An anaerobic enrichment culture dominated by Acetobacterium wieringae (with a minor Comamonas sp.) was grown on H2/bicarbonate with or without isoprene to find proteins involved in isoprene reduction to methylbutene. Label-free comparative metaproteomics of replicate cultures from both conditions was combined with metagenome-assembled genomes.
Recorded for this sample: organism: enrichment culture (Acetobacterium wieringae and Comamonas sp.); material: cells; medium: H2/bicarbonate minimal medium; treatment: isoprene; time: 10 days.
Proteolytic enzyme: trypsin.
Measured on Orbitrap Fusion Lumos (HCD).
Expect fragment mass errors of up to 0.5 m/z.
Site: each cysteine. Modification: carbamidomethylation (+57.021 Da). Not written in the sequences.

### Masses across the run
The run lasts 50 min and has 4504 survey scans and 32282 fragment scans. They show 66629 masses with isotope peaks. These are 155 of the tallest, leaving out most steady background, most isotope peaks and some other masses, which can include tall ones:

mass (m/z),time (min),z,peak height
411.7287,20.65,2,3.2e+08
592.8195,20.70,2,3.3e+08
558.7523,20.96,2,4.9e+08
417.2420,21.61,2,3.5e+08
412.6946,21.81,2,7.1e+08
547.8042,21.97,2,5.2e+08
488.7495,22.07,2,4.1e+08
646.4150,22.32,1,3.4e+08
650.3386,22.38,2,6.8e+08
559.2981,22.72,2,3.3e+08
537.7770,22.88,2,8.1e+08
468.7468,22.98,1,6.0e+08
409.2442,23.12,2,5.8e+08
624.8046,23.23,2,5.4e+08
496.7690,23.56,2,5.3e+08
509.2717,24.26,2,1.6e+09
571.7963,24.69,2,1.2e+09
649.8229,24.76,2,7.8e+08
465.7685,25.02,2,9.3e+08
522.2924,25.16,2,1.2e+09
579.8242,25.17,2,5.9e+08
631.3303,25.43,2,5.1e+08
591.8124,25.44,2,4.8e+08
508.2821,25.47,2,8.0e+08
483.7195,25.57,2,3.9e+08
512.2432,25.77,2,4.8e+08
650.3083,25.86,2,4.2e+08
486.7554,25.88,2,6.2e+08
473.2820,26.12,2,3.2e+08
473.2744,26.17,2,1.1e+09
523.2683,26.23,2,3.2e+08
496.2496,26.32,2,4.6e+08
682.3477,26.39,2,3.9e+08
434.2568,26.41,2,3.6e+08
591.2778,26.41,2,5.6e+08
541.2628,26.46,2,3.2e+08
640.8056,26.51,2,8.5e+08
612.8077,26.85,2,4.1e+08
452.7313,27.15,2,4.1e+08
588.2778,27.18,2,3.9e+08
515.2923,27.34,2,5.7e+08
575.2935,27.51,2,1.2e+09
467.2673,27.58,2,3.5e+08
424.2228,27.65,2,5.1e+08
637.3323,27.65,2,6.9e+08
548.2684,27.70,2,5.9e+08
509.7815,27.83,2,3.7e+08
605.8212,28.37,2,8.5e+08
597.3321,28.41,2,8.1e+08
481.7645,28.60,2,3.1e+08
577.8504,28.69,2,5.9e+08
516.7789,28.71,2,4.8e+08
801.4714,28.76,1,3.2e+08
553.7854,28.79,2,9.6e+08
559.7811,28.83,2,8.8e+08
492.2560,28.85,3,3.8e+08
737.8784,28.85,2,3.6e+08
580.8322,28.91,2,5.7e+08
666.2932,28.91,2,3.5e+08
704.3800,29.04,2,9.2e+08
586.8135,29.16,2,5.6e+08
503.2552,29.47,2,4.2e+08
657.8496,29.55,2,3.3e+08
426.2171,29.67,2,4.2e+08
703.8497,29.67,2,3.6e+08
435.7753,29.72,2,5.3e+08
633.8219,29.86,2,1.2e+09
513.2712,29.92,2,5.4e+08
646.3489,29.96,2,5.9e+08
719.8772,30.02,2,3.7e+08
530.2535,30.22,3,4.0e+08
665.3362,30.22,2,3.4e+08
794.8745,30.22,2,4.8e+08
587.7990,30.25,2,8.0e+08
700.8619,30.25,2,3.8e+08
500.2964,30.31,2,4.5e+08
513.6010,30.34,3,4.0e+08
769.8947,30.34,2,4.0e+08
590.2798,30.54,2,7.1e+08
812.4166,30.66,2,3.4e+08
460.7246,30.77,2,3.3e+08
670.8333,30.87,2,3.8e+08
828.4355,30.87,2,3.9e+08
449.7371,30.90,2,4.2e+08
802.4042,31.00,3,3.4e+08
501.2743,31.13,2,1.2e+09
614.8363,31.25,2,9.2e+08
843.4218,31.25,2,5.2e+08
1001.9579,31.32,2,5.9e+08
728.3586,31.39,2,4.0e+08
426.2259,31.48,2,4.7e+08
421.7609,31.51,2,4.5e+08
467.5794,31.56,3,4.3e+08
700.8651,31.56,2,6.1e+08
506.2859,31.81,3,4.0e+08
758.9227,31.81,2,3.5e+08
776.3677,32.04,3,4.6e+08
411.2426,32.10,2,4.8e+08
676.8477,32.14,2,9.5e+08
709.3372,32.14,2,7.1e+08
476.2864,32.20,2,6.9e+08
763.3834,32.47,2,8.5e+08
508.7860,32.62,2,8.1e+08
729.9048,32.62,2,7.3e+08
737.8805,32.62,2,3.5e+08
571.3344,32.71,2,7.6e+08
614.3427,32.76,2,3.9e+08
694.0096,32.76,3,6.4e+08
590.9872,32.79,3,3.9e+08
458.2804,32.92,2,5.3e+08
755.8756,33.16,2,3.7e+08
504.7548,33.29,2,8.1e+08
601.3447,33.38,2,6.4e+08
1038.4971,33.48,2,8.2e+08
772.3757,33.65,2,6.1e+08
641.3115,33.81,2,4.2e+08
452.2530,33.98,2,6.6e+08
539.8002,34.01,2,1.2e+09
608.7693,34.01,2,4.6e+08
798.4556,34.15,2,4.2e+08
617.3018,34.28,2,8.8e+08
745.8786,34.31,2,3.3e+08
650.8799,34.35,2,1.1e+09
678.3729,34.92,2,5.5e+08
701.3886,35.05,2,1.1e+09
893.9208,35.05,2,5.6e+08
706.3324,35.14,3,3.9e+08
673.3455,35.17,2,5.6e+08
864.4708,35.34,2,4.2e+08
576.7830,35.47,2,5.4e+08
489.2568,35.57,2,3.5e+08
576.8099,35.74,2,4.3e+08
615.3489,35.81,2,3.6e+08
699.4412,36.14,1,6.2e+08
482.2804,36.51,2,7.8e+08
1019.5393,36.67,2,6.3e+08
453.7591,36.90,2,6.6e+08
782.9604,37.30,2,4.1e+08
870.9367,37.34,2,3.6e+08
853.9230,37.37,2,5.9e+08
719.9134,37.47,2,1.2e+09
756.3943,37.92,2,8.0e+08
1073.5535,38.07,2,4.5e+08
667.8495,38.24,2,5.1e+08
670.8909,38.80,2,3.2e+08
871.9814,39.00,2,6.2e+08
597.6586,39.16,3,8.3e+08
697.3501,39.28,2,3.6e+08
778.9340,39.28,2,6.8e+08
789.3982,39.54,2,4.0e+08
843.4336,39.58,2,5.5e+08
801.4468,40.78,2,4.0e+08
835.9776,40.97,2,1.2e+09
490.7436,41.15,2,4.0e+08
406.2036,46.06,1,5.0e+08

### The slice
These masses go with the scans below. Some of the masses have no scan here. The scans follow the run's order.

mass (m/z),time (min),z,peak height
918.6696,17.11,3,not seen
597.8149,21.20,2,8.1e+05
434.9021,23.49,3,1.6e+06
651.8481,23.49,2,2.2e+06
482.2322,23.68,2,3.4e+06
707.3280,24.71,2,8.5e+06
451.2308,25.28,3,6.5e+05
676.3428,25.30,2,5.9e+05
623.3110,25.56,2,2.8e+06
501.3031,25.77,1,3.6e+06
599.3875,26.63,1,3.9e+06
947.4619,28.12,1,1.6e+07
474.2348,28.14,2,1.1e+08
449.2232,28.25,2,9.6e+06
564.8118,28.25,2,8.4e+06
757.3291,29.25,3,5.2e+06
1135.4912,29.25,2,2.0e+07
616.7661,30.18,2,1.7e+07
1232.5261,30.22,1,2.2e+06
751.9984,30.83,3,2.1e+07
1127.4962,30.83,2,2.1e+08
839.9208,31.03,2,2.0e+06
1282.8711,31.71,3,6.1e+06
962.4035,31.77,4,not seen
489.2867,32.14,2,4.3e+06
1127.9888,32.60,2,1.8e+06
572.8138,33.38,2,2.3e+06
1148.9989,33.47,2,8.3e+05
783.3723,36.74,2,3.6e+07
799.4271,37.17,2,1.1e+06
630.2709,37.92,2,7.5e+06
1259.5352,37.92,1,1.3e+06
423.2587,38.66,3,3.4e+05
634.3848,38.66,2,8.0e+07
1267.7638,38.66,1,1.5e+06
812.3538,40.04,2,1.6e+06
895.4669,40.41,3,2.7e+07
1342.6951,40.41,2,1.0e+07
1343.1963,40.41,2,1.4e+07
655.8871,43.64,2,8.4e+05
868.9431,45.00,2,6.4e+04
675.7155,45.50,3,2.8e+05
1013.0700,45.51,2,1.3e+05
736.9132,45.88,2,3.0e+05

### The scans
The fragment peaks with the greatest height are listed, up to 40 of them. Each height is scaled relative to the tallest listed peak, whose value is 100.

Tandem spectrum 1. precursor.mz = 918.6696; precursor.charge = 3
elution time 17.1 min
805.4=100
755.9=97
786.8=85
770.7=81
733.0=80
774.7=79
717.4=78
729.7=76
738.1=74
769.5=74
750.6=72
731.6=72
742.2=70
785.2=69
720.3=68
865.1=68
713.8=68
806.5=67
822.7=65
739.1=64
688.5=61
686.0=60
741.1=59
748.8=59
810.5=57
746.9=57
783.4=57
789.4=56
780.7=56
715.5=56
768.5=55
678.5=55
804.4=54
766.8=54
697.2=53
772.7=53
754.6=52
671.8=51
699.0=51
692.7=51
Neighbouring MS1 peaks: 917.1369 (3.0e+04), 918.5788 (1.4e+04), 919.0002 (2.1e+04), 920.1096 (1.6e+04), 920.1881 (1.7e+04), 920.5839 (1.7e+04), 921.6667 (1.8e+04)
Assignments: no assignments
Proposed peptide: none found

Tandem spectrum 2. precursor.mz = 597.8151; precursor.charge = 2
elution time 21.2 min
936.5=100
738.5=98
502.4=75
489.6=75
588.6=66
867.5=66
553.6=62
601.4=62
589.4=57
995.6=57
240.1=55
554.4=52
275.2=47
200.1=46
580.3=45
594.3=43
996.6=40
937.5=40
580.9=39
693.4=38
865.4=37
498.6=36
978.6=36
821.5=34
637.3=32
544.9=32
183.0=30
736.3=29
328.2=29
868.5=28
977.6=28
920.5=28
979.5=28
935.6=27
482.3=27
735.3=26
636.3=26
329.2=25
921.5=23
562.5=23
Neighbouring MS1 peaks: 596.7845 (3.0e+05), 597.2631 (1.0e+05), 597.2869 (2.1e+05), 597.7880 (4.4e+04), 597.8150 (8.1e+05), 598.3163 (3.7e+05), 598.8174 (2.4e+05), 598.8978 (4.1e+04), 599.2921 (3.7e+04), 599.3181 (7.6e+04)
Assignments: y3 +GAK at 275.2, y6 +GAV at 502.4, y7 +V at 601.4, y8 +H at 738.5, y9 +E at 867.5, y10 +Q at 995.6, y10²⁺ at 498.6, y11²⁺ +Q at 562.5, b2 +AQ at 200.1, b3 +Q at 328.2, b5 +EH at 594.3, b6 +V at 693.4, b8 +GA at 821.5, b9 +V at 920.5, b10 +G at 977.6, p-H2O²⁺ at 588.6, y9+i at 868.5, y10+i at 996.6
Proposed peptide: AQQEHVGAVGAK, firm

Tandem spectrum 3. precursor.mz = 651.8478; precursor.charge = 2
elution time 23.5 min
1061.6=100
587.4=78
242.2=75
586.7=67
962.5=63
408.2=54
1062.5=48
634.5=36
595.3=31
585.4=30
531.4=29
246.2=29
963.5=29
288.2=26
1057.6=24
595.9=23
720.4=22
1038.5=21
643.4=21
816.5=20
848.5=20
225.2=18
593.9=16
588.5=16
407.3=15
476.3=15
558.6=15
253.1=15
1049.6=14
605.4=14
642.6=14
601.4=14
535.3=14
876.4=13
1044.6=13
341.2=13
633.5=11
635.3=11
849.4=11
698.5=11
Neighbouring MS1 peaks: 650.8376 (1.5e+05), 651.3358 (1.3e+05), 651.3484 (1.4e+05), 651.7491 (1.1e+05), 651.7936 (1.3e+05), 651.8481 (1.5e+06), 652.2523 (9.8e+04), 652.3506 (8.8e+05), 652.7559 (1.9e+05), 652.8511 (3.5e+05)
Assignments: y2 +VK at 246.2, y4 +TE at 476.3, y5 +E at 605.4, y6 +D at 720.4, y7 +K at 848.5, y8 +N at 962.5, y9 +V at 1061.6, y9²⁺ at 531.4, y10²⁺ +Q at 595.3, b2 +IQ at 242.2, b3 +V at 341.2, b6 +NKD at 698.5, b9 +ETE at 1057.6, y9-NH3 at 1044.6, b2-NH3 at 225.2, y7+i at 849.4, y8+i at 963.5, y9+i at 1062.5
Proposed peptide: IQVNKDETEVK, firm

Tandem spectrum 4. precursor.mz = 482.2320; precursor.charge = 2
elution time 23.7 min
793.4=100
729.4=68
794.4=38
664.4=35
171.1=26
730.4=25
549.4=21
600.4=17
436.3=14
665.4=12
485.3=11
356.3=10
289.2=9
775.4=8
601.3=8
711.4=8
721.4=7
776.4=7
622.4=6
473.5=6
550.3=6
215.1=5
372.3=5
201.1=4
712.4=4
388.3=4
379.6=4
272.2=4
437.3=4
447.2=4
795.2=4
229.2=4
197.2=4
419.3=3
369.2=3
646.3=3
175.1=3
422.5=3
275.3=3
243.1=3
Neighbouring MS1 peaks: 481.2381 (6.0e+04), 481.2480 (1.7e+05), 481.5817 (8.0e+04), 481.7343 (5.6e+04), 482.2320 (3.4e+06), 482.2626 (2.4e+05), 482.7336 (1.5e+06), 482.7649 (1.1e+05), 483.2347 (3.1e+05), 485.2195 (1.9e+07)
Assignments: y1 +R at 175.1, y2 +N at 289.2, y3 +M(+15.99) at 436.3, y4 +L at 549.4, y4²⁺ at 275.3, y5 +D at 664.4, y6 +E at 793.4, b2 +AV at 171.1, y3-NH3 at 419.3, y5-H2O at 646.3, y6-H2O at 775.4, p-H2O²⁺ at 473.5, y3+i at 437.3, y4+i at 550.3, y5+i at 665.4, y6+i at 794.4
Proposed peptide: AVEDLM(+15.99)NR, firm

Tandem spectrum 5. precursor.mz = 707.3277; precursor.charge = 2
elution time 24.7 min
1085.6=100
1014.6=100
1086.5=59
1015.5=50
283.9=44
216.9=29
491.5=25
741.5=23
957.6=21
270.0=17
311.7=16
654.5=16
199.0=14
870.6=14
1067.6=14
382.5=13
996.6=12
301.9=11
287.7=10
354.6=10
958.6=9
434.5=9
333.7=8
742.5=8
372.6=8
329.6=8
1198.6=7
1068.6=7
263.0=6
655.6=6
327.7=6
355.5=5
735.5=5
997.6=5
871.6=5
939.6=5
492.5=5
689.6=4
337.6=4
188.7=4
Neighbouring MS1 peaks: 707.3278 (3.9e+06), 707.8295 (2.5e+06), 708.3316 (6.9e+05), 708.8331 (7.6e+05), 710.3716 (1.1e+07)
Assignments: y4 at 434.5, y5 +G at 491.5, y6 +Y at 654.5, y7 +S at 741.5, y8 +E at 870.6, y9 +S at 957.6, y10 +G at 1014.6, y11 +A at 1085.6, y12 +I at 1198.6, y9-H2O at 939.6, y10-H2O at 996.6, y11-H2O at 1067.6, b5-H2O at 382.5, y5+i at 492.5, y8+i at 871.6, y9+i at 958.6, y10+i at 1015.5, y11+i at 1086.5
Proposed peptide: GGTIAGSESYGTADK, firm

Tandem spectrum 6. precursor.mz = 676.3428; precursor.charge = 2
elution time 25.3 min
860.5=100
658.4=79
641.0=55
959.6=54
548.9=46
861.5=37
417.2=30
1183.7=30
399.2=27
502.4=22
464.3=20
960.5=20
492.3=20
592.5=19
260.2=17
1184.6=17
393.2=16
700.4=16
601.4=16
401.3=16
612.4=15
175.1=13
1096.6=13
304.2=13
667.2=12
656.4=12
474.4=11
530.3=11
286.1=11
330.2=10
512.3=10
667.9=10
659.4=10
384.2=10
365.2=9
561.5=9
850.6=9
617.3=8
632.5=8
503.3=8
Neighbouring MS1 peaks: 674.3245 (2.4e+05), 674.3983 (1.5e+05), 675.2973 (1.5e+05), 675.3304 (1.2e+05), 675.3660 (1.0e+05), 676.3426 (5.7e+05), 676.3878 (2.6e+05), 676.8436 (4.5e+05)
Assignments: y1 +R at 175.1, y2 +E at 304.2, y3 +P at 401.3, y4 +T at 502.4, y5 +V at 601.4, y6 +V at 700.4, y7 +C at 860.5, y8 +V at 959.6, y9 +H at 1096.6, y9²⁺ at 548.9, y10 +S at 1183.7, y10²⁺ at 592.5, y11²⁺ +P at 641.0, b4 at 393.2, b5 +V at 492.3, b8 +CVV at 850.6, y2-H2O at 286.1, y3-NH3 at 384.2, b5-H2O at 474.4, a4 at 365.2, a5 at 464.3, p-H2O²⁺ at 667.2, y4+i at 503.3, y7+i at 861.5, y8+i at 960.5, y10+i at 1184.6
Proposed peptide: APSHVCVVTPER, firm

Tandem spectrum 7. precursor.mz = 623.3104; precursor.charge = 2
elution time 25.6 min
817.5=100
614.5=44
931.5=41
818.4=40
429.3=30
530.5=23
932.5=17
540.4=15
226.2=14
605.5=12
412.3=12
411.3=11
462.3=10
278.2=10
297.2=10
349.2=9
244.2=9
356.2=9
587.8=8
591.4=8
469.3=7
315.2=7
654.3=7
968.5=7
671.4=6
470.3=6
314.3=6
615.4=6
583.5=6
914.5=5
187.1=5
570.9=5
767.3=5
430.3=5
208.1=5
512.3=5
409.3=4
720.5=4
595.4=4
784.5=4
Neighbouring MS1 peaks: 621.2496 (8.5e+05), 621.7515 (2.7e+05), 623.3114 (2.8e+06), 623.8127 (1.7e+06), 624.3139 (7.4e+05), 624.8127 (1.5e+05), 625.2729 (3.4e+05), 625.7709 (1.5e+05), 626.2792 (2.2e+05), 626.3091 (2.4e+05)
Assignments: y2 +MK at 278.2, y3 +A at 349.2, y4 +L at 462.3, y5 +E at 591.4, y6 +E at 720.5, y7 +P at 817.5, y7²⁺ at 409.3, y8 +N at 931.5, y9²⁺ +K at 530.5, y10²⁺ +D at 587.8, b2 +AD at 187.1, b3 +K at 315.2, b4 +N at 429.3, b7 +PEE at 784.5, b9 +LA at 968.5, y8-NH3 at 914.5, b3-H2O at 297.2, b4-H2O at 411.3, b4-NH3 at 412.3, b7-NH3 at 767.3, p-H2O²⁺ at 614.5, b4+i at 430.3, y7+i at 818.4, y8+i at 932.5
Proposed peptide: ADKNPEELAMK, firm

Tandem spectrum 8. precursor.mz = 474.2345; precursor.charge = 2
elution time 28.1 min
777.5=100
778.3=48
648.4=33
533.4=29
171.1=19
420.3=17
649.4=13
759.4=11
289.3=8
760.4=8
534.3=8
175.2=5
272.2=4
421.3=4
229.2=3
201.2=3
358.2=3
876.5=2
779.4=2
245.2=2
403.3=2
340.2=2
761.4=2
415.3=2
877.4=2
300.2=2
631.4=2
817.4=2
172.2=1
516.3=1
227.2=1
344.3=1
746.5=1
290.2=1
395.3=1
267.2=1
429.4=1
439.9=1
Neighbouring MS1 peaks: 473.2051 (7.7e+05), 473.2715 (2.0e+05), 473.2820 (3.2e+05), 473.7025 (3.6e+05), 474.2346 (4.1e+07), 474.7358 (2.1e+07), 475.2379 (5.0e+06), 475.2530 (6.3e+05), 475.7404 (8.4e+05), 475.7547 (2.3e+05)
Relative to scan 4, this peptide measures about 16.00 Da lighter. Shared peaks include scan 4's b2, y1 and y2. Shifted by that mass: that scan's y3 to 420.3, y4 to 533.4, y5 to 648.4, y6 to 777.5.
Assignments: y1 +R at 175.2, y2 +N at 289.3, y3 +M at 420.3, y4 +L at 533.4, y5 +D at 648.4, y6 +E at 777.5, y7 +V at 876.5, b2 +AV at 171.1, b4 +ED at 415.3, y3-NH3 at 403.3, y6-H2O at 759.4, y3+i at 421.3, y4+i at 534.3, y5+i at 649.4, y6+i at 778.3, y7+i at 877.4
Proposed peptide: AVEDLMNR, firm

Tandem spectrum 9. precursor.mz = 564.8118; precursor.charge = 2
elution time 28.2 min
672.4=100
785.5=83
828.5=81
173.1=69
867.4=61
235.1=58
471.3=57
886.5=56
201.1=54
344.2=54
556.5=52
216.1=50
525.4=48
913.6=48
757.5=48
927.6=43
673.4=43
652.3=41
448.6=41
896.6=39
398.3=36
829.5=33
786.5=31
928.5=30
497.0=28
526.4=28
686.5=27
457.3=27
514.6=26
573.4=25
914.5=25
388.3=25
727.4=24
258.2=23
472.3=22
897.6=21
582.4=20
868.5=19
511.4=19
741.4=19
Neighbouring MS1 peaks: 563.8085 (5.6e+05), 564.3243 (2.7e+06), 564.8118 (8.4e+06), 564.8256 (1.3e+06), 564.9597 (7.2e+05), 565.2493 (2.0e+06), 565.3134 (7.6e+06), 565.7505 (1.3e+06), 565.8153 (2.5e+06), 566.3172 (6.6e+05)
Assignments: y3 +IQK at 388.3, y4 +H at 525.4, y5 +F at 672.4, y6 +I at 785.5, y7 +Q at 913.6, y8²⁺ +N at 514.6, b2 +TN at 216.1, b3 +Q at 344.2, b4 +I at 457.3, b6 +FH at 741.4, y2-NH3 at 258.2, y5+i at 673.4, y6+i at 786.5, y7+i at 914.5
Proposed peptide: TNQIFHIQK, firm

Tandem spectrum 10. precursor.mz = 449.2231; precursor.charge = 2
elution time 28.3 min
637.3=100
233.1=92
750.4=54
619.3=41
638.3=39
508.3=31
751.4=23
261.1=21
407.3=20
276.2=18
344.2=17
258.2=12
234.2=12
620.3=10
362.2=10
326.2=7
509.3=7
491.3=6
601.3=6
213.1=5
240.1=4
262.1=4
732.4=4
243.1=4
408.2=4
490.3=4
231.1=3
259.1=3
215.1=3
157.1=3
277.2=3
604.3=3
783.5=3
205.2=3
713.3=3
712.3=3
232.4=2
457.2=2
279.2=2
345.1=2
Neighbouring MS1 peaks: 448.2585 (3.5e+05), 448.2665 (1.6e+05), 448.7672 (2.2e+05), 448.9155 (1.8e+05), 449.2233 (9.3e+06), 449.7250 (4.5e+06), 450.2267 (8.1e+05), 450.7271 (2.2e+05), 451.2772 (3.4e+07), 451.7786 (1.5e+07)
Assignments: y2 +EK at 276.2, y3 +M at 407.3, y4 +T at 508.3, y5 +E at 637.3, y6 +L at 750.4, b2 +FL at 261.1, b6 at 751.4, y2-H2O at 258.2, y4-H2O at 490.3, y6-H2O at 732.4, b5-H2O at 604.3, a2 at 233.1, a3 at 362.2, y3+i at 408.2, y4+i at 509.3, y5+i at 638.3
Proposed peptide: FLETMEK, firm

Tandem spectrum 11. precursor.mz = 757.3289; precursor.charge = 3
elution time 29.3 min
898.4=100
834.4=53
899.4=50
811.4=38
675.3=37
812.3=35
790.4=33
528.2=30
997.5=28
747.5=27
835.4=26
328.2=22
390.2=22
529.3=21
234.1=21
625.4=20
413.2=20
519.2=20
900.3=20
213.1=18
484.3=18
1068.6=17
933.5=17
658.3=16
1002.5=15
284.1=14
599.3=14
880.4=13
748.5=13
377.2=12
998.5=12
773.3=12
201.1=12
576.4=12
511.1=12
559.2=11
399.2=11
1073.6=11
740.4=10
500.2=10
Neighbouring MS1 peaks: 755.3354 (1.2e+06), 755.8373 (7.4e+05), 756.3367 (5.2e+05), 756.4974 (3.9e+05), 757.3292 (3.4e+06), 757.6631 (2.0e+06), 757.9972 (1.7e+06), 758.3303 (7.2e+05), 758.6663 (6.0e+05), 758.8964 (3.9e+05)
Assignments: y3 +TEK at 377.2, y5 +TM(+15.99) at 625.4, y7 +GE at 811.4, y8 +S at 898.4, y9 +V at 997.5, y10 +A at 1068.6, y11²⁺ +E at 599.3, b3 +NFQ at 390.2, b4 +E at 519.2, b5 +G at 576.4, b6 +V at 675.3, b7 +D at 790.4, b9 +PD at 1002.5, b10 +A at 1073.6, y8-H2O at 880.4, b5-NH3 at 559.2, b6-NH3 at 658.3, b7-NH3 at 773.3, b10-H2O²⁺ at 528.2, a2 at 234.1, y8+i at 899.4, y9+i at 998.5
Proposed peptide: NFQEGVDPDAEAVSGETM(+15.99)TEK, firm

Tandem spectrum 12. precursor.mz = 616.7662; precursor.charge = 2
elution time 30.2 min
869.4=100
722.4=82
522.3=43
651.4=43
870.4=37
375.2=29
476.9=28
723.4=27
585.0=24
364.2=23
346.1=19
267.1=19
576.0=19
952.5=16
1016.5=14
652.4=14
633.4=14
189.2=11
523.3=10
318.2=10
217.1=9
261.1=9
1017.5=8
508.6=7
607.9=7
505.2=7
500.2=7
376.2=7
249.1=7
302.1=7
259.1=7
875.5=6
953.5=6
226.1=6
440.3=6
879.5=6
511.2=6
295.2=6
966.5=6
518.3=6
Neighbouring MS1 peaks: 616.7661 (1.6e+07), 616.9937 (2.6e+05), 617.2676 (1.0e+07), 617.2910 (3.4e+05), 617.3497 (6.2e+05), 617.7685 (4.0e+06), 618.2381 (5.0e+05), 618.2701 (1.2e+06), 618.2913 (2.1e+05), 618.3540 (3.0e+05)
Assignments: y2 +NK at 261.1, y3 +G at 318.2, y4 +G at 375.2, y5 +F at 522.3, y6 +E at 651.4, y7 +A at 722.4, y8 +F at 869.4, y9 +M(+15.99) at 1016.5, b2 +DT at 217.1, b3 +M(+15.99) at 364.2, b4 +F at 511.2, y5-NH3 at 505.2, y6-H2O at 633.4, b3-H2O at 346.1, a2 at 189.2, p-H2O²⁺ at 607.9, y4+i at 376.2, y5+i at 523.3, y6+i at 652.4, y7+i at 723.4, y8+i at 870.4, y9+i at 1017.5
Proposed peptide: DTM(+15.99)FAEFGGNK, firm

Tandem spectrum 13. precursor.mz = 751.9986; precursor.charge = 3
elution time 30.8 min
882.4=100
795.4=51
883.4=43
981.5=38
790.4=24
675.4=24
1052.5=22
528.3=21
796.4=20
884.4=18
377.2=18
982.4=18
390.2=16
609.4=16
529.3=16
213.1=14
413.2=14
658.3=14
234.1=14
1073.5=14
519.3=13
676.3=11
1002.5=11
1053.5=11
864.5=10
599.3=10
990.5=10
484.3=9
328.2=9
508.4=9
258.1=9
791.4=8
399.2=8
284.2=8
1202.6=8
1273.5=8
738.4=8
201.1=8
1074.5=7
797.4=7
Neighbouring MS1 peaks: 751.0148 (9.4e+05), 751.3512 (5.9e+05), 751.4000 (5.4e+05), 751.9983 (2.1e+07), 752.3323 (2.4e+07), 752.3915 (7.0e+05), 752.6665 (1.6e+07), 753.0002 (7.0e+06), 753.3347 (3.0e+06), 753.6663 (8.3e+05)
Against scan 11, this peptide measures about 15.99 Da lighter. Shared peaks include scan 11's b3, b4, b6, b9, b10 and y3. Moved by the same mass: that scan's y5 to 609.4, y7 to 795.4, y8 to 882.4, y9 to 981.5, y10 to 1052.5.
Assignments: y3 +TEK at 377.2, y4 +M at 508.4, y5 +T at 609.4, y6 +E at 738.4, y7 +G at 795.4, y8 +S at 882.4, y9 +V at 981.5, y10 +A at 1052.5, b3 +NFQ at 390.2, b4 +E at 519.3, b6 +GV at 675.4, b9 +DPD at 1002.5, b10 +A at 1073.5, b11 +E at 1202.6, b12 +A at 1273.5, y2-H2O at 258.1, y8-H2O at 864.5, b6-NH3 at 658.3, b10-H2O²⁺ at 528.3, a2 at 234.1, b7 or y15²⁺ at 790.4, b6+i at 676.3, y7+i at 796.4, y8+i at 883.4, y9+i at 982.4, y10+i at 1053.5, b10+i at 1074.5
Proposed peptide: NFQEGVDPDAEAVSGETMTEK, firm

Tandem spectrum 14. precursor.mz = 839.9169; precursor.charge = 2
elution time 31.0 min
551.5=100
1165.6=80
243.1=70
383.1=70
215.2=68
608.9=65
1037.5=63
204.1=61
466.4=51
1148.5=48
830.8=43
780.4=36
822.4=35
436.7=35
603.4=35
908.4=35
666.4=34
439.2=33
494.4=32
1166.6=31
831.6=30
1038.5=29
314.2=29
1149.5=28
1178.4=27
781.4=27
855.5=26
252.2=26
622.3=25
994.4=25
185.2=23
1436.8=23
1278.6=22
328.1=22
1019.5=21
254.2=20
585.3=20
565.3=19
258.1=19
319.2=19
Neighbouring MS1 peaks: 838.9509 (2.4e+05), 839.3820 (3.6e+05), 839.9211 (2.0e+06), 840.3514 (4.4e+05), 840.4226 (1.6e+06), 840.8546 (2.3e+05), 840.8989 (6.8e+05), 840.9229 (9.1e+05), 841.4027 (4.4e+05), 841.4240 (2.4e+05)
Assignments: y2 +GK at 204.1, y3 +D at 319.2, y4 +F at 466.4, y5 +V at 565.3, y6 +T at 666.4, y7 +N at 780.4, y8 +Q at 908.4, y9 +E at 1037.5, y10 +Q at 1165.6, y11 +I at 1278.6, y13 +AS at 1436.8, b2 +LE at 243.1, b3 +A at 314.2, y9-H2O at 1019.5, a2 at 215.2, p-H2O²⁺ at 830.8, y9+i at 1038.5, y10+i at 1166.6
Proposed peptide: LEASIQEQNTVFDGK, firm

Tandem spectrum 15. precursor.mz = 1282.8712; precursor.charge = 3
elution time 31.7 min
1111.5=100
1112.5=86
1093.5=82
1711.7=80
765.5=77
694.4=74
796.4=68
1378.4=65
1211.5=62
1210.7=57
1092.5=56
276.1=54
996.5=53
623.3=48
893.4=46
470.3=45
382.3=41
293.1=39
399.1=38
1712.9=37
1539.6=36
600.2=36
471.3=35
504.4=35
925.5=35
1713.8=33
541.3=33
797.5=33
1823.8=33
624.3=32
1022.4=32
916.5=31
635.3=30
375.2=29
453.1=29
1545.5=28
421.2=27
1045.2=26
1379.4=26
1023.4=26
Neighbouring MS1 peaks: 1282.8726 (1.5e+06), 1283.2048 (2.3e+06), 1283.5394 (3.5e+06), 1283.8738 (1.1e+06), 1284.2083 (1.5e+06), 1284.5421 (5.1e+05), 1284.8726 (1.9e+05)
Assignments: y2 +KE at 276.1, y3 +V at 375.2, y4 +E at 504.4, y6 +YE at 796.4, y7 +E at 925.5, y8 +A at 996.5, y9 +D at 1111.5, y10 +V at 1210.7, y13 +DDV at 1539.6, y15 +GD at 1711.7, y24²⁺ at 1378.4, b5 at 623.3, b6 +A at 694.4, b7 +A at 765.5, b8 +Q at 893.4, b10 +QA at 1092.5, y6+i at 797.5, y9+i at 1112.5, y15+i at 1712.9
Proposed peptide: MYEQAAAQQAPDEQETTDQGDDDVVDAEYEEVKE, good

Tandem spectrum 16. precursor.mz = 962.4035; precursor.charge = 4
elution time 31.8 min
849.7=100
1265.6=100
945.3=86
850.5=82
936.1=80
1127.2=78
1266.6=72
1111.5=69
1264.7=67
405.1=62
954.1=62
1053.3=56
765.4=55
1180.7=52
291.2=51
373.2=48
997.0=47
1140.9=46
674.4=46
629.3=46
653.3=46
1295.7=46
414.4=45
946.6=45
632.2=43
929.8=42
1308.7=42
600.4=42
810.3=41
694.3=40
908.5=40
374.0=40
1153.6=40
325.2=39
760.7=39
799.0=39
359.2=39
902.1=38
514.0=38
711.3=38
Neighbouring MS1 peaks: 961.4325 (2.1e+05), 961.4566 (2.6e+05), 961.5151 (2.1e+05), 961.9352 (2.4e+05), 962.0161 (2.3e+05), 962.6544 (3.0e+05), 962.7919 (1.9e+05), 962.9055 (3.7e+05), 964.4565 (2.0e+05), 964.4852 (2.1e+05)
The same neutral mass as scan 15, in a different charge state and at about the same time. Shared peaks include that scan's b6, b7 and y9.
Assignments: y9 at 1111.5, b6 at 694.3, b7 +A at 765.4
Proposed peptide: MYEQAAAQQAPDEQETTDQGDDDVVDAEYEEVKE, tentative

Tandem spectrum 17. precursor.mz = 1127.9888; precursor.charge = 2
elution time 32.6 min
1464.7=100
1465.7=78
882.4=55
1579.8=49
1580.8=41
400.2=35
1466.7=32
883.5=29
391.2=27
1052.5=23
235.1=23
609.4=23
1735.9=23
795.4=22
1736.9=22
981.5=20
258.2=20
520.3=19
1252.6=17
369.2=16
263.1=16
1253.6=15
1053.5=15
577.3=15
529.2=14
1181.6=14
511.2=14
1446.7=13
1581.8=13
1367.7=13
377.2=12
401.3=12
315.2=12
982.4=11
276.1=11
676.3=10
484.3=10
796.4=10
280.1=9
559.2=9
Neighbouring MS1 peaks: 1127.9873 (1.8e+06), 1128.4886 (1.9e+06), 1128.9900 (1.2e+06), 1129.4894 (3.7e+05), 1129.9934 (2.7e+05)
Against scan 13, the neutral mass is about 0.99 Da heavier. Recurring here: that scan's y3, y5, y7, y8, y9 and y10.
Assignments: y2 +EK at 276.1, y3 +T at 377.2, y5 +TM at 609.4, y7 +GE at 795.4, y8 +S at 882.4, y9 +V at 981.5, y10 +A at 1052.5, y11 +E at 1181.6, y12 +A at 1252.6, y13 +D at 1367.7, y14 +P at 1464.7, y15 +D at 1579.8, y17 +GV at 1735.9, b2 +N(+0.98)F at 263.1, b3 +Q at 391.2, b4 +E at 520.3, b5 +G at 577.3, b6 +V at 676.3, y2-H2O at 258.2, y14-H2O at 1446.7, b5-H2O at 559.2, a2 at 235.1, y7+i at 796.4, y8+i at 883.5, y9+i at 982.4, y10+i at 1053.5, y12+i at 1253.6, y14+i at 1465.7, y15+i at 1580.8, y17+i at 1736.9
Proposed peptide: N(+0.98)FQEGVDPDAEAVSGETMTEK, good

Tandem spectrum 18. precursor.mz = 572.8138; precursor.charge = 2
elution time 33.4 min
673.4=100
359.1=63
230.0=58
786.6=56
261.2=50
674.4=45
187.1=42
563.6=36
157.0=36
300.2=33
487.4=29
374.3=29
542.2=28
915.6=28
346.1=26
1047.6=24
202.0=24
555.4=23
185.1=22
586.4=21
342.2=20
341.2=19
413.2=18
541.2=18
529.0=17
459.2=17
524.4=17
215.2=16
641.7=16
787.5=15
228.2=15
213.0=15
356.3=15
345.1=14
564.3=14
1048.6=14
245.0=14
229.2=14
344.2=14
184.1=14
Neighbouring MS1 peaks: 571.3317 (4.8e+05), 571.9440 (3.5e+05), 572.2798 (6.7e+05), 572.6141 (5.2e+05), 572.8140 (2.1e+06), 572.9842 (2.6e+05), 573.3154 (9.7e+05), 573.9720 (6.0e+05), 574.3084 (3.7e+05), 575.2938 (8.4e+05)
Assignments: y2 +NK at 261.2, y3 +I at 374.3, y4 +L at 487.4, y5 +V at 586.4, y6 +S at 673.4, y7 +I at 786.6, y8 +E at 915.6, b2 +ND at 230.0, b3 +E at 359.1, y3-H2O at 356.3, b2-NH3 at 213.0, b3-H2O at 341.2, b3-NH3 at 342.2, b5-H2O at 541.2, b5-NH3 at 542.2, a2 at 202.0, p-H2O²⁺ at 563.6, y6+i at 674.4, y7+i at 787.5
Proposed peptide: NDEISVLINK, firm

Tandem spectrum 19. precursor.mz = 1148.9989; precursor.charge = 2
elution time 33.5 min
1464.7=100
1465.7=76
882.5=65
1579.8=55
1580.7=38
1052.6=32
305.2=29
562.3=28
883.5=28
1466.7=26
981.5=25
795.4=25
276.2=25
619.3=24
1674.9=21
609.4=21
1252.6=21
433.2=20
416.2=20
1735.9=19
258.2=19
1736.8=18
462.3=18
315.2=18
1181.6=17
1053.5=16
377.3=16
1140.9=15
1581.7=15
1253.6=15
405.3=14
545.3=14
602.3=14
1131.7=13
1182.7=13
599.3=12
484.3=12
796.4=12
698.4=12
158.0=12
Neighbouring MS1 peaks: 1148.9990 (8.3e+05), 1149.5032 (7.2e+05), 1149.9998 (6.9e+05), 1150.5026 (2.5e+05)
Against scan 13, the neutral mass is about 43.01 Da heavier. The peaks in common include that scan's y3, y5, y7, y8, y9 and y10. Shifted by that mass: that scan's b3 to 433.2, b4 to 562.3.
Assignments: y2 +EK at 276.2, y3 +T at 377.3, y5 +TM at 609.4, y7 +GE at 795.4, y8 +S at 882.5, y9 +V at 981.5, y10 +A at 1052.6, y11 +E at 1181.6, y12 +A at 1252.6, y14 +PD at 1464.7, y15 +D at 1579.8, y17 +GV at 1735.9, b1 +(+43.01)-N at 158.0, b2 +F at 305.2, b3 +Q at 433.2, b4 +E at 562.3, b5 +G at 619.3, y2-H2O at 258.2, b3-NH3 at 416.2, b4-NH3 at 545.3, b5-NH3 at 602.3, a3 at 405.3, p-NH3²⁺ at 1140.9, y7+i at 796.4, y8+i at 883.5, y10+i at 1053.5, y11+i at 1182.7, y12+i at 1253.6, y14+i at 1465.7, y15+i at 1580.7, y17+i at 1736.8
Proposed peptide: (+43.01)-NFQEGVDPDAEAVSGETMTEK, fair

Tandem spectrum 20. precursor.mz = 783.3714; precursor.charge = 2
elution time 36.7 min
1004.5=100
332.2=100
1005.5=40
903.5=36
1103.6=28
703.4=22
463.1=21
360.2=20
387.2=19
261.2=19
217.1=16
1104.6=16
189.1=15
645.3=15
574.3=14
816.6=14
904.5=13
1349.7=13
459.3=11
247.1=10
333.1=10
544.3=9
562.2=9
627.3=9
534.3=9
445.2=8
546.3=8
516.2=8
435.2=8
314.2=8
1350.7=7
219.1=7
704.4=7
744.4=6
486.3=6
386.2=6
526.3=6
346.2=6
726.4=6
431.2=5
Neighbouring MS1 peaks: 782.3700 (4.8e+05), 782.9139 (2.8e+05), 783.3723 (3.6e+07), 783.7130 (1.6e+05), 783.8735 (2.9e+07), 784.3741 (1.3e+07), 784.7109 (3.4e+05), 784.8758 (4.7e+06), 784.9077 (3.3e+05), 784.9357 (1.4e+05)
Assignments: y2 +NK at 261.2, y3 +V at 360.2, y4 +V at 459.3, y5 +D at 574.3, y6 +E at 703.4, y7 +I at 816.6, y8 +S at 903.5, y9 +T at 1004.5, y10 +V at 1103.6, y12 +DM at 1349.7, b2 +SE at 217.1, b3 +D at 332.2, b4 +M at 463.1, b5 +V at 562.2, b3-H2O at 314.2, b4-H2O at 445.2, b5-H2O at 544.3, b6-H2O at 645.3, a2 at 189.1, a4 at 435.2, a5 at 534.3, y6+i at 704.4, y8+i at 904.5, y9+i at 1005.5, y10+i at 1104.6, y12+i at 1350.7
Proposed peptide: SEDMVTSIEDVVNK, firm

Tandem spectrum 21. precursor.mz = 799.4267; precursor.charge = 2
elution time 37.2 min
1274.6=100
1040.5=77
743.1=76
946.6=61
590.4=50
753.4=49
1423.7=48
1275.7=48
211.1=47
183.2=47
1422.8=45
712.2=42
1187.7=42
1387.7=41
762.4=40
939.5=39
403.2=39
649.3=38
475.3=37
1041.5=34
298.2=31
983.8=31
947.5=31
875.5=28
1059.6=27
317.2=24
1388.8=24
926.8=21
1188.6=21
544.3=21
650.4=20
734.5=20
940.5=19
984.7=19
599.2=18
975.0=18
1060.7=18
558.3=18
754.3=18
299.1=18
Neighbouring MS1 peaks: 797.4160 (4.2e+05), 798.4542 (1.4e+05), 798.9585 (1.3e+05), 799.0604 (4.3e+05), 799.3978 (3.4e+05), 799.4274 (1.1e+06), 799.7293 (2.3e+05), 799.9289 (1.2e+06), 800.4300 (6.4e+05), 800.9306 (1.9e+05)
Assignments: y3 +GIK at 317.2, y5 +GT at 475.3, y6 +N(+0.98) at 590.4, y7 +Y at 753.4, y9 +SV at 939.5, y10 +T at 1040.5, y11 +F at 1187.7, y12 +S at 1274.6, y13 +L at 1387.7, y14²⁺ +P at 743.1, b2 +IP at 211.1, b5 +LSF at 558.3, a2 at 183.2, y7+i at 754.3, y9+i at 940.5, y10+i at 1041.5, y11+i at 1188.6, y12+i at 1275.7, y13+i at 1388.8
Proposed peptide: IPLSFTSVYN(+0.98)GTGIK, firm

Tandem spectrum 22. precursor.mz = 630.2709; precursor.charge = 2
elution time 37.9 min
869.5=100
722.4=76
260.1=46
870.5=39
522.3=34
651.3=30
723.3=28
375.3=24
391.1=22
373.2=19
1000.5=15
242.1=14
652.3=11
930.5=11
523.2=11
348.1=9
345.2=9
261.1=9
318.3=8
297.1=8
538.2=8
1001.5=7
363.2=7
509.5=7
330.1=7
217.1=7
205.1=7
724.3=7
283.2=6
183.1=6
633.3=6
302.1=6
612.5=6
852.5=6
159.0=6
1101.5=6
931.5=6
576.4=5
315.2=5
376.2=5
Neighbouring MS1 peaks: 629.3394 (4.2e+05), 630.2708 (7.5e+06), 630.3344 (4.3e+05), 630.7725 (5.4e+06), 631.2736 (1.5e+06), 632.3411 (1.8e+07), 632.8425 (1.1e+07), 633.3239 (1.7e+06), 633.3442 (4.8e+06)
Relative to scan 12, the neutral mass is about 27.01 Da heavier. Shared peaks include that scan's y2, y3, y4, y5, y6, y7 and y8. Moved by the same mass: scan 12's b3 to 391.1, b4 to 538.2.
Assignments: y2 +NK at 261.1, y3 +G at 318.3, y4 +G at 375.3, y5 +F at 522.3, y6 +E at 651.3, y7 +A at 722.4, y8 +F at 869.5, y9 +M at 1000.5, y10 +T at 1101.5, b1 +(+43.01)-D at 159.0, b2 +T at 260.1, b3 +M at 391.1, b4 +F at 538.2, y6-H2O at 633.3, y8-NH3 at 852.5, b2-H2O at 242.1, b3-H2O at 373.2, a3 at 363.2, y4+i at 376.2, y5+i at 523.2, y6+i at 652.3, y7+i at 723.3, y8+i at 870.5, y9+i at 1001.5
Proposed peptide: (+43.01)-DTMFAEFGGNK, good

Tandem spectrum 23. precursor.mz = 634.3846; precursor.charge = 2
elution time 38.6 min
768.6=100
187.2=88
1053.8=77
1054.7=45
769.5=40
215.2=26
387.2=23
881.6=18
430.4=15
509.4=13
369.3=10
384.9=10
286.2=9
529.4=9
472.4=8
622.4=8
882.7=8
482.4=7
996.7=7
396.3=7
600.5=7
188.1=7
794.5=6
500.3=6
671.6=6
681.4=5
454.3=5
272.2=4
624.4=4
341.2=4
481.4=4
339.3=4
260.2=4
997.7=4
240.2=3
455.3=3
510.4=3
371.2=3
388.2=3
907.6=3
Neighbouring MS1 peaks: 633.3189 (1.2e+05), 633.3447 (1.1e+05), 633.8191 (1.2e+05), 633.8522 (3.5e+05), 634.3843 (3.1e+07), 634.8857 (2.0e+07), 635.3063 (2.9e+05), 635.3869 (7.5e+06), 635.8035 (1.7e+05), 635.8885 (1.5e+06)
Assignments: y2 +LK at 260.2, y4 +GI at 430.4, y5 +V at 529.4, y6 +A at 600.5, y7 +A at 671.6, y8 +P at 768.6, y8²⁺ at 384.9, y9 +L at 881.6, y10 +D at 996.7, y11 +G at 1053.8, b2 +TL at 215.2, b3 +G at 272.2, b4 +D at 387.2, b5 +L at 500.3, b4-H2O at 369.3, b5-H2O at 482.4, a2 at 187.2, a5 at 472.4, b4+i at 388.2, y8+i at 769.5, y9+i at 882.7, y10+i at 997.7, y11+i at 1054.7
Proposed peptide: TLGDLPAAVGILK, firm

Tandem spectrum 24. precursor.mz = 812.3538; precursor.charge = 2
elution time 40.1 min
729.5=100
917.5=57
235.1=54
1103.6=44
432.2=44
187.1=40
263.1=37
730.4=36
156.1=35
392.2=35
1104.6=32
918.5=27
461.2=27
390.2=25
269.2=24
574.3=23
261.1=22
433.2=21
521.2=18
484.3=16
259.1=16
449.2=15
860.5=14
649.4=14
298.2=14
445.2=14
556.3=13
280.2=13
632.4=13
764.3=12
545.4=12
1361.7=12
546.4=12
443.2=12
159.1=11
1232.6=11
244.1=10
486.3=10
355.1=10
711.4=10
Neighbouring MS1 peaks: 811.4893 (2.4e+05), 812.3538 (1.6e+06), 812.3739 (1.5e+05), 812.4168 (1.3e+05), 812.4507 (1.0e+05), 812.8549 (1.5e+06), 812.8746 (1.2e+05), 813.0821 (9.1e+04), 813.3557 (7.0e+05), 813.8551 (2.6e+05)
Assignments: y1 +H at 156.1, y2 +L at 269.2, y3 +Y at 432.2, y4 +I at 545.4, y5 +S at 632.4, y6 +P at 729.5, y7 +M at 860.5, y8 +G at 917.5, y9 +W at 1103.6, y10 +E at 1232.6, y11 +E at 1361.7, b2 +MM at 263.1, b3 +E at 392.2, b4 +E at 521.2, b6 +WG at 764.3, y6-H2O at 711.4, a2 at 235.1, Imm-W at 159.1, y6+i at 730.4, y8+i at 918.5, y9+i at 1104.6
Proposed peptide: MMEEWGMPSIYLH, firm

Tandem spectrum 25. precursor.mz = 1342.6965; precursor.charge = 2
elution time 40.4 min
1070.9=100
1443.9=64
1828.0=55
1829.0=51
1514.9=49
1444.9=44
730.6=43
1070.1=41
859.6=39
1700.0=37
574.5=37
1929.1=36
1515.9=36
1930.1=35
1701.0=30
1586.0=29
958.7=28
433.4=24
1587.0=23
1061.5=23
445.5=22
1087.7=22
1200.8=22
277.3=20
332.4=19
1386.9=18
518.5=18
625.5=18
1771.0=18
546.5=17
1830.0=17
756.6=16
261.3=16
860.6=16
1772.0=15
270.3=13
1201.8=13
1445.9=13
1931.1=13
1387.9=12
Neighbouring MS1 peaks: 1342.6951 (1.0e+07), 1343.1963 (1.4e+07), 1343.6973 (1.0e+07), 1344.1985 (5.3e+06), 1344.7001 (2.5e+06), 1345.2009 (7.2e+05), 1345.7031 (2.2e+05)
Assignments: y2 +NK at 261.3, y3 +A at 332.4, y4 +L at 445.5, y5 +E at 574.5, y7 +GV at 730.6, y8 +E at 859.6, y9 +V at 958.7, y10 +E at 1087.7, y11 +L at 1200.8, y13 +GE at 1386.9, y14 +G at 1443.9, y15 +A at 1514.9, y16 +A at 1586.0, y17 +N at 1700.0, y18 +A at 1771.0, y19 +G at 1828.0, y20 +T at 1929.1, y22²⁺ +PL at 1070.1, b3 +IGV at 270.3, b5 +FE at 546.5, b7 +PL at 756.6, b6-H2O at 625.5, a5 at 518.5, y8+i at 860.6, y11+i at 1201.8, y13+i at 1387.9, y14+i at 1444.9, y15+i at 1515.9, y16+i at 1587.0, y17+i at 1701.0, y18+i at 1772.0, y19+i at 1829.0, y20+i at 1930.1
Proposed peptide: IGVFEPLTGANAAGGELEVEGVELANK, firm

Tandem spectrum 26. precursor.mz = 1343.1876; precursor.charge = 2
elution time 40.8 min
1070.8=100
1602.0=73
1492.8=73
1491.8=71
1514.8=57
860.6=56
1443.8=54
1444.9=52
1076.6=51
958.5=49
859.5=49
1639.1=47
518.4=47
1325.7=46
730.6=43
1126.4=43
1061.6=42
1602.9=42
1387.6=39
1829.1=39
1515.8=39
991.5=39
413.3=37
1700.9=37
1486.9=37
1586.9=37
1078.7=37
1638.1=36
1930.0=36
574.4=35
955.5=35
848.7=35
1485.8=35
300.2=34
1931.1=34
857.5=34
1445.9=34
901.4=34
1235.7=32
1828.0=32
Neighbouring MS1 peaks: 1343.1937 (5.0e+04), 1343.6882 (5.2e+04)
Relative to scan 25, this peptide measures about 0.98 Da heavier. Shared peaks include scan 25's y5, y7, y8, y9, y14 and y15.
Assignments: y5 at 574.4, y7 +GV at 730.6, y8 +E at 859.5, y9 +V at 958.5, y14 at 1443.8, y15 +A at 1514.8, y17 +N(+0.98)A at 1700.9, y19 +GA at 1829.1, y20 +T at 1930.0, y22²⁺ +PL at 1070.8, b8 at 857.5, b16 at 1485.8, y14+i at 1444.9, b16+i at 1486.9, y15+i at 1515.8, y20+i at 1931.1
Proposed peptide: IGVFEPLTGAN(+0.98)AAGGELEVEGVELANK, tentative

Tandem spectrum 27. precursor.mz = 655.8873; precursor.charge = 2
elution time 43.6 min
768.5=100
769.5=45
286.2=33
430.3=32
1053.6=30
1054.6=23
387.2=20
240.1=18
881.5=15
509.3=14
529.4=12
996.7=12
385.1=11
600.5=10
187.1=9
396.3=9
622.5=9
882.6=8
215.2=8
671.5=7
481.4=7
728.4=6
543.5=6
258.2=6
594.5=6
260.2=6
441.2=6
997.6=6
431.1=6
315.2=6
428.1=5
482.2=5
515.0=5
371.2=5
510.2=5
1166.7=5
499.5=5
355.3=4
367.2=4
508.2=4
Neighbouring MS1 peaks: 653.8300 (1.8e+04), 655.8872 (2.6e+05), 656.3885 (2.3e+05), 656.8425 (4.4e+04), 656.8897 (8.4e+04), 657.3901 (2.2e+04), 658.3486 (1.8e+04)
Relative to scan 23, this peptide measures about 43.01 Da heavier. Recurring here: that scan's y2, y5, y6, y7, y8, y8²⁺, y10 and y11. Shifted by that mass: scan 23's b2 to 258.2, b3 to 315.2, b5 to 543.5.
Assignments: y2 +LK at 260.2, y5 +VGI at 529.4, y6 +A at 600.5, y7 +A at 671.5, y8 +P at 768.5, y8²⁺ at 385.1, y10 +DL at 996.7, y11 +G at 1053.6, y12 +L at 1166.7, b2 +(+43.01)-TL at 258.2, b3 +G at 315.2, b5 +DL at 543.5, y3-H2O at 355.3, b2-H2O at 240.1, b6-H2O at 622.5, b4 or y4 at 430.3, b9 or y9 at 881.5, y8+i at 769.5, y10+i at 997.6, y11+i at 1054.6
Proposed peptide: (+43.01)-TLGDLPAAVGILK, good

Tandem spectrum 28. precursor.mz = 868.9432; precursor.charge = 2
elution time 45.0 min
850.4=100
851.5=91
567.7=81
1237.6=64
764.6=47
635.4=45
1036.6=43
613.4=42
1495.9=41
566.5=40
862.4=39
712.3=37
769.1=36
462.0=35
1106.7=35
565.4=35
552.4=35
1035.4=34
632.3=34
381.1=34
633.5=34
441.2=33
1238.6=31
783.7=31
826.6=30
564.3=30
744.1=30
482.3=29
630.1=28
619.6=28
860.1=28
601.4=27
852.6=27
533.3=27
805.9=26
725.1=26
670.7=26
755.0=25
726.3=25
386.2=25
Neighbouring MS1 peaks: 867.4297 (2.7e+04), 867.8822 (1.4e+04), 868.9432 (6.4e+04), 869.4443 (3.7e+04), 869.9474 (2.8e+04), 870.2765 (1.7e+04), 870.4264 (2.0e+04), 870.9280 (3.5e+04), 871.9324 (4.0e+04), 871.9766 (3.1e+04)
Assignments: y3 +YAK at 381.1, y5 +AL at 565.4, y9 at 1035.4, y10 +A at 1106.7, y11 +M at 1237.6, y11²⁺ at 619.6, y13 +EE at 1495.9, b5-H2O at 482.3, b6-H2O at 613.4, p-H2O²⁺ at 860.1, y11+i at 1238.6
Proposed peptide: AAVEEMADELIALYAK, fair

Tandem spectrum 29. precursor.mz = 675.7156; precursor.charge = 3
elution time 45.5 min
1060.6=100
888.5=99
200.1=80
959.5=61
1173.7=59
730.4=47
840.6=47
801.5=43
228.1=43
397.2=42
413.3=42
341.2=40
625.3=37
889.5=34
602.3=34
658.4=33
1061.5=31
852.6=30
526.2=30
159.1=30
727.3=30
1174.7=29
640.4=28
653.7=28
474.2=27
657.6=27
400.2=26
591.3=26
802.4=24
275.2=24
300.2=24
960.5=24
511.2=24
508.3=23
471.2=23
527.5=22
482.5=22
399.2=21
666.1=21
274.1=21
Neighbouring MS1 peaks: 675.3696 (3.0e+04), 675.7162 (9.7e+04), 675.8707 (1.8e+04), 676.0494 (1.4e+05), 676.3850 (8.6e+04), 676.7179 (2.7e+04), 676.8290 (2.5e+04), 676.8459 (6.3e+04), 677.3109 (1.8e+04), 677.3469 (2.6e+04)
Assignments: y2 +VR at 274.1, y5 +QAE at 602.3, y6 +Q at 730.4, y7 +A at 801.5, y8 +S at 888.5, y9 +A at 959.5, y10 +T at 1060.6, y11 +L at 1173.7, b2 +NI at 228.1, b3 +L at 341.2, b6 +IDA at 640.4, b8 +LV at 852.6, y9-H2O²⁺ at 471.2, a2 at 200.1, y4 or b9-H2O²⁺ at 474.2, y7+i at 802.4, y8+i at 889.5, y9+i at 960.5, y10+i at 1061.5, y11+i at 1174.7
Proposed peptide: NILIDALVLTASAQQAEVR, firm

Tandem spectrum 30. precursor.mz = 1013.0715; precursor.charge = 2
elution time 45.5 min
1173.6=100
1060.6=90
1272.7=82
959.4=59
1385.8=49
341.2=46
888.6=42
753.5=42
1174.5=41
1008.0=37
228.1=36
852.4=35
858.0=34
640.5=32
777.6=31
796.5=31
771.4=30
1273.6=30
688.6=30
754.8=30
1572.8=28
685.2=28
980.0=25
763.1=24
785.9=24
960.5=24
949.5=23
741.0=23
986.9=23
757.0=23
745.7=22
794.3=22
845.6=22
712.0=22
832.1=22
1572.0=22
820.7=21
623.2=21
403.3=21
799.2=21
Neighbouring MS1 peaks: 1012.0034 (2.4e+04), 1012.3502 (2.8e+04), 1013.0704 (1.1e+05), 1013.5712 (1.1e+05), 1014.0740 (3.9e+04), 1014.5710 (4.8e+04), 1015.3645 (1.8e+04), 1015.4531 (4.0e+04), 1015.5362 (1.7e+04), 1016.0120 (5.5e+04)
Same neutral mass as scan 29, at another charge and at about the same time. The peaks in common include that scan's b2, b3, b6, b8, y8, y9, y10 and y11.
Assignments: y3 +EVR at 403.3, y8 at 888.6, y9 +A at 959.4, y10 +T at 1060.6, y11 +L at 1173.6, y12 +V at 1272.7, y13 +L at 1385.8, y15 +DA at 1572.0, b2 +NI at 228.1, b3 +L at 341.2, b6 +IDA at 640.5, b7 +L at 753.5, b8 +V at 852.4, b6-NH3 at 623.2, y9+i at 960.5, y11+i at 1174.5, y12+i at 1273.6
Proposed peptide: NILIDALVLTASAQQAEVR, firm

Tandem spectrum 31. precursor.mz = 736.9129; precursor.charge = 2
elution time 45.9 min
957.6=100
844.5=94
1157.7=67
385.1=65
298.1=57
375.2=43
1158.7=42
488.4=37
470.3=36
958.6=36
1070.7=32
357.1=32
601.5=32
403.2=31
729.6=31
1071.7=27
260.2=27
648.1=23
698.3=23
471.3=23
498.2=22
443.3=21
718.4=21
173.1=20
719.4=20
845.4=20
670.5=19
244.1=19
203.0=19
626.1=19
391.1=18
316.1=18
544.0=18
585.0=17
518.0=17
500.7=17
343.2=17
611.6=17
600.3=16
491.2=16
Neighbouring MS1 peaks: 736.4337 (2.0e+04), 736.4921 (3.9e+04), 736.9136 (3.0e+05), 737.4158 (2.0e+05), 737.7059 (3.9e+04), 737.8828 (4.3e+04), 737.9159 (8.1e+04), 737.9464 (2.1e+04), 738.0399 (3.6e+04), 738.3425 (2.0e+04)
Assignments: y2 +LK at 260.2, y3 +D at 375.2, y4 +I at 488.4, y5 +I at 601.5, y6 +Q at 729.6, y7 +D at 844.5, y8 +L at 957.6, y9 +L at 1070.7, y10 +S at 1157.7, b2 +DS at 203.0, b3 +L at 316.1, b4 +S at 403.2, y12-H2O²⁺ at 670.5, b3-H2O at 298.1, b4-H2O at 385.1, b5-H2O at 498.2, y4-H2O or y8-H2O²⁺ at 470.3, y7+i at 845.4, y8+i at 958.6, y9+i at 1071.7, y10+i at 1158.7
Proposed peptide: DSLSLLDQIIDLK, firm

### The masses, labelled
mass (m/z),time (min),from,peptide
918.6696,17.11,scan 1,unassigned
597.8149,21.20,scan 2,AQQEHVGAVGAK
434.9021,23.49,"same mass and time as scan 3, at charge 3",IQVNKDETEVK
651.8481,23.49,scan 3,IQVNKDETEVK
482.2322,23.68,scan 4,AVEDLM(+15.99)NR
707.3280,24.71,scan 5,GGTIAGSESYGTADK
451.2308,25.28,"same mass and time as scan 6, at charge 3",APSHVCVVTPER
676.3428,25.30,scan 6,APSHVCVVTPER
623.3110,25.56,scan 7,ADKNPEELAMK
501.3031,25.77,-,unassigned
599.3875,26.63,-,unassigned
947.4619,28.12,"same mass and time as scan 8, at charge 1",AVEDLMNR
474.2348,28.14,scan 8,AVEDLMNR
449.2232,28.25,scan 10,FLETMEK
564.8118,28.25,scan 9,TNQIFHIQK
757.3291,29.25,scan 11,NFQEGVDPDAEAVSGETM(+15.99)TEK
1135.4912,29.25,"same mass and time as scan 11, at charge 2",NFQEGVDPDAEAVSGETM(+15.99)TEK
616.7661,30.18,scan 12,DTM(+15.99)FAEFGGNK
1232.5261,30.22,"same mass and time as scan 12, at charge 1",DTM(+15.99)FAEFGGNK
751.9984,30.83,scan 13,NFQEGVDPDAEAVSGETMTEK
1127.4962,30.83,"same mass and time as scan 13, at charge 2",NFQEGVDPDAEAVSGETMTEK
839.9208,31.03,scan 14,LEASIQEQNTVFDGK
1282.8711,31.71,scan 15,MYEQAAAQQAPDEQETTDQGDDDVVDAEYEEVKE
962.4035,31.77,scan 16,MYEQAAAQQAPDEQETTDQGDDDVVDAEYEEVKE (uncertain)
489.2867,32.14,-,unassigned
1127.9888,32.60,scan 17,N(+0.98)FQEGVDPDAEAVSGETMTEK
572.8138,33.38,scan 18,NDEISVLINK
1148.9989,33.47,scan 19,(+43.01)-NFQEGVDPDAEAVSGETMTEK (uncertain)
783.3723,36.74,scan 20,SEDMVTSIEDVVNK
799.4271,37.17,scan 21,IPLSFTSVYN(+0.98)GTGIK
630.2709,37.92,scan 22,(+43.01)-DTMFAEFGGNK
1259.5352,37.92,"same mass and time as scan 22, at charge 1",(+43.01)-DTMFAEFGGNK
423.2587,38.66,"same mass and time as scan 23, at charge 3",TLGDLPAAVGILK
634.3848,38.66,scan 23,TLGDLPAAVGILK
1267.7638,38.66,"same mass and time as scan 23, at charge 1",TLGDLPAAVGILK
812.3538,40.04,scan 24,MMEEWGMPSIYLH
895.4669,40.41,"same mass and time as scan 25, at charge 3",IGVFEPLTGANAAGGELEVEGVELANK
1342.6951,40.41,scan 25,IGVFEPLTGANAAGGELEVEGVELANK
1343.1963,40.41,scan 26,IGVFEPLTGAN(+0.98)AAGGELEVEGVELANK (uncertain)
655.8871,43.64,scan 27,(+43.01)-TLGDLPAAVGILK
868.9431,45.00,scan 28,AAVEEMADELIALYAK (uncertain)
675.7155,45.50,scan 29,NILIDALVLTASAQQAEVR
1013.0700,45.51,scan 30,NILIDALVLTASAQQAEVR
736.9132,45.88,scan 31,DSLSLLDQIIDLK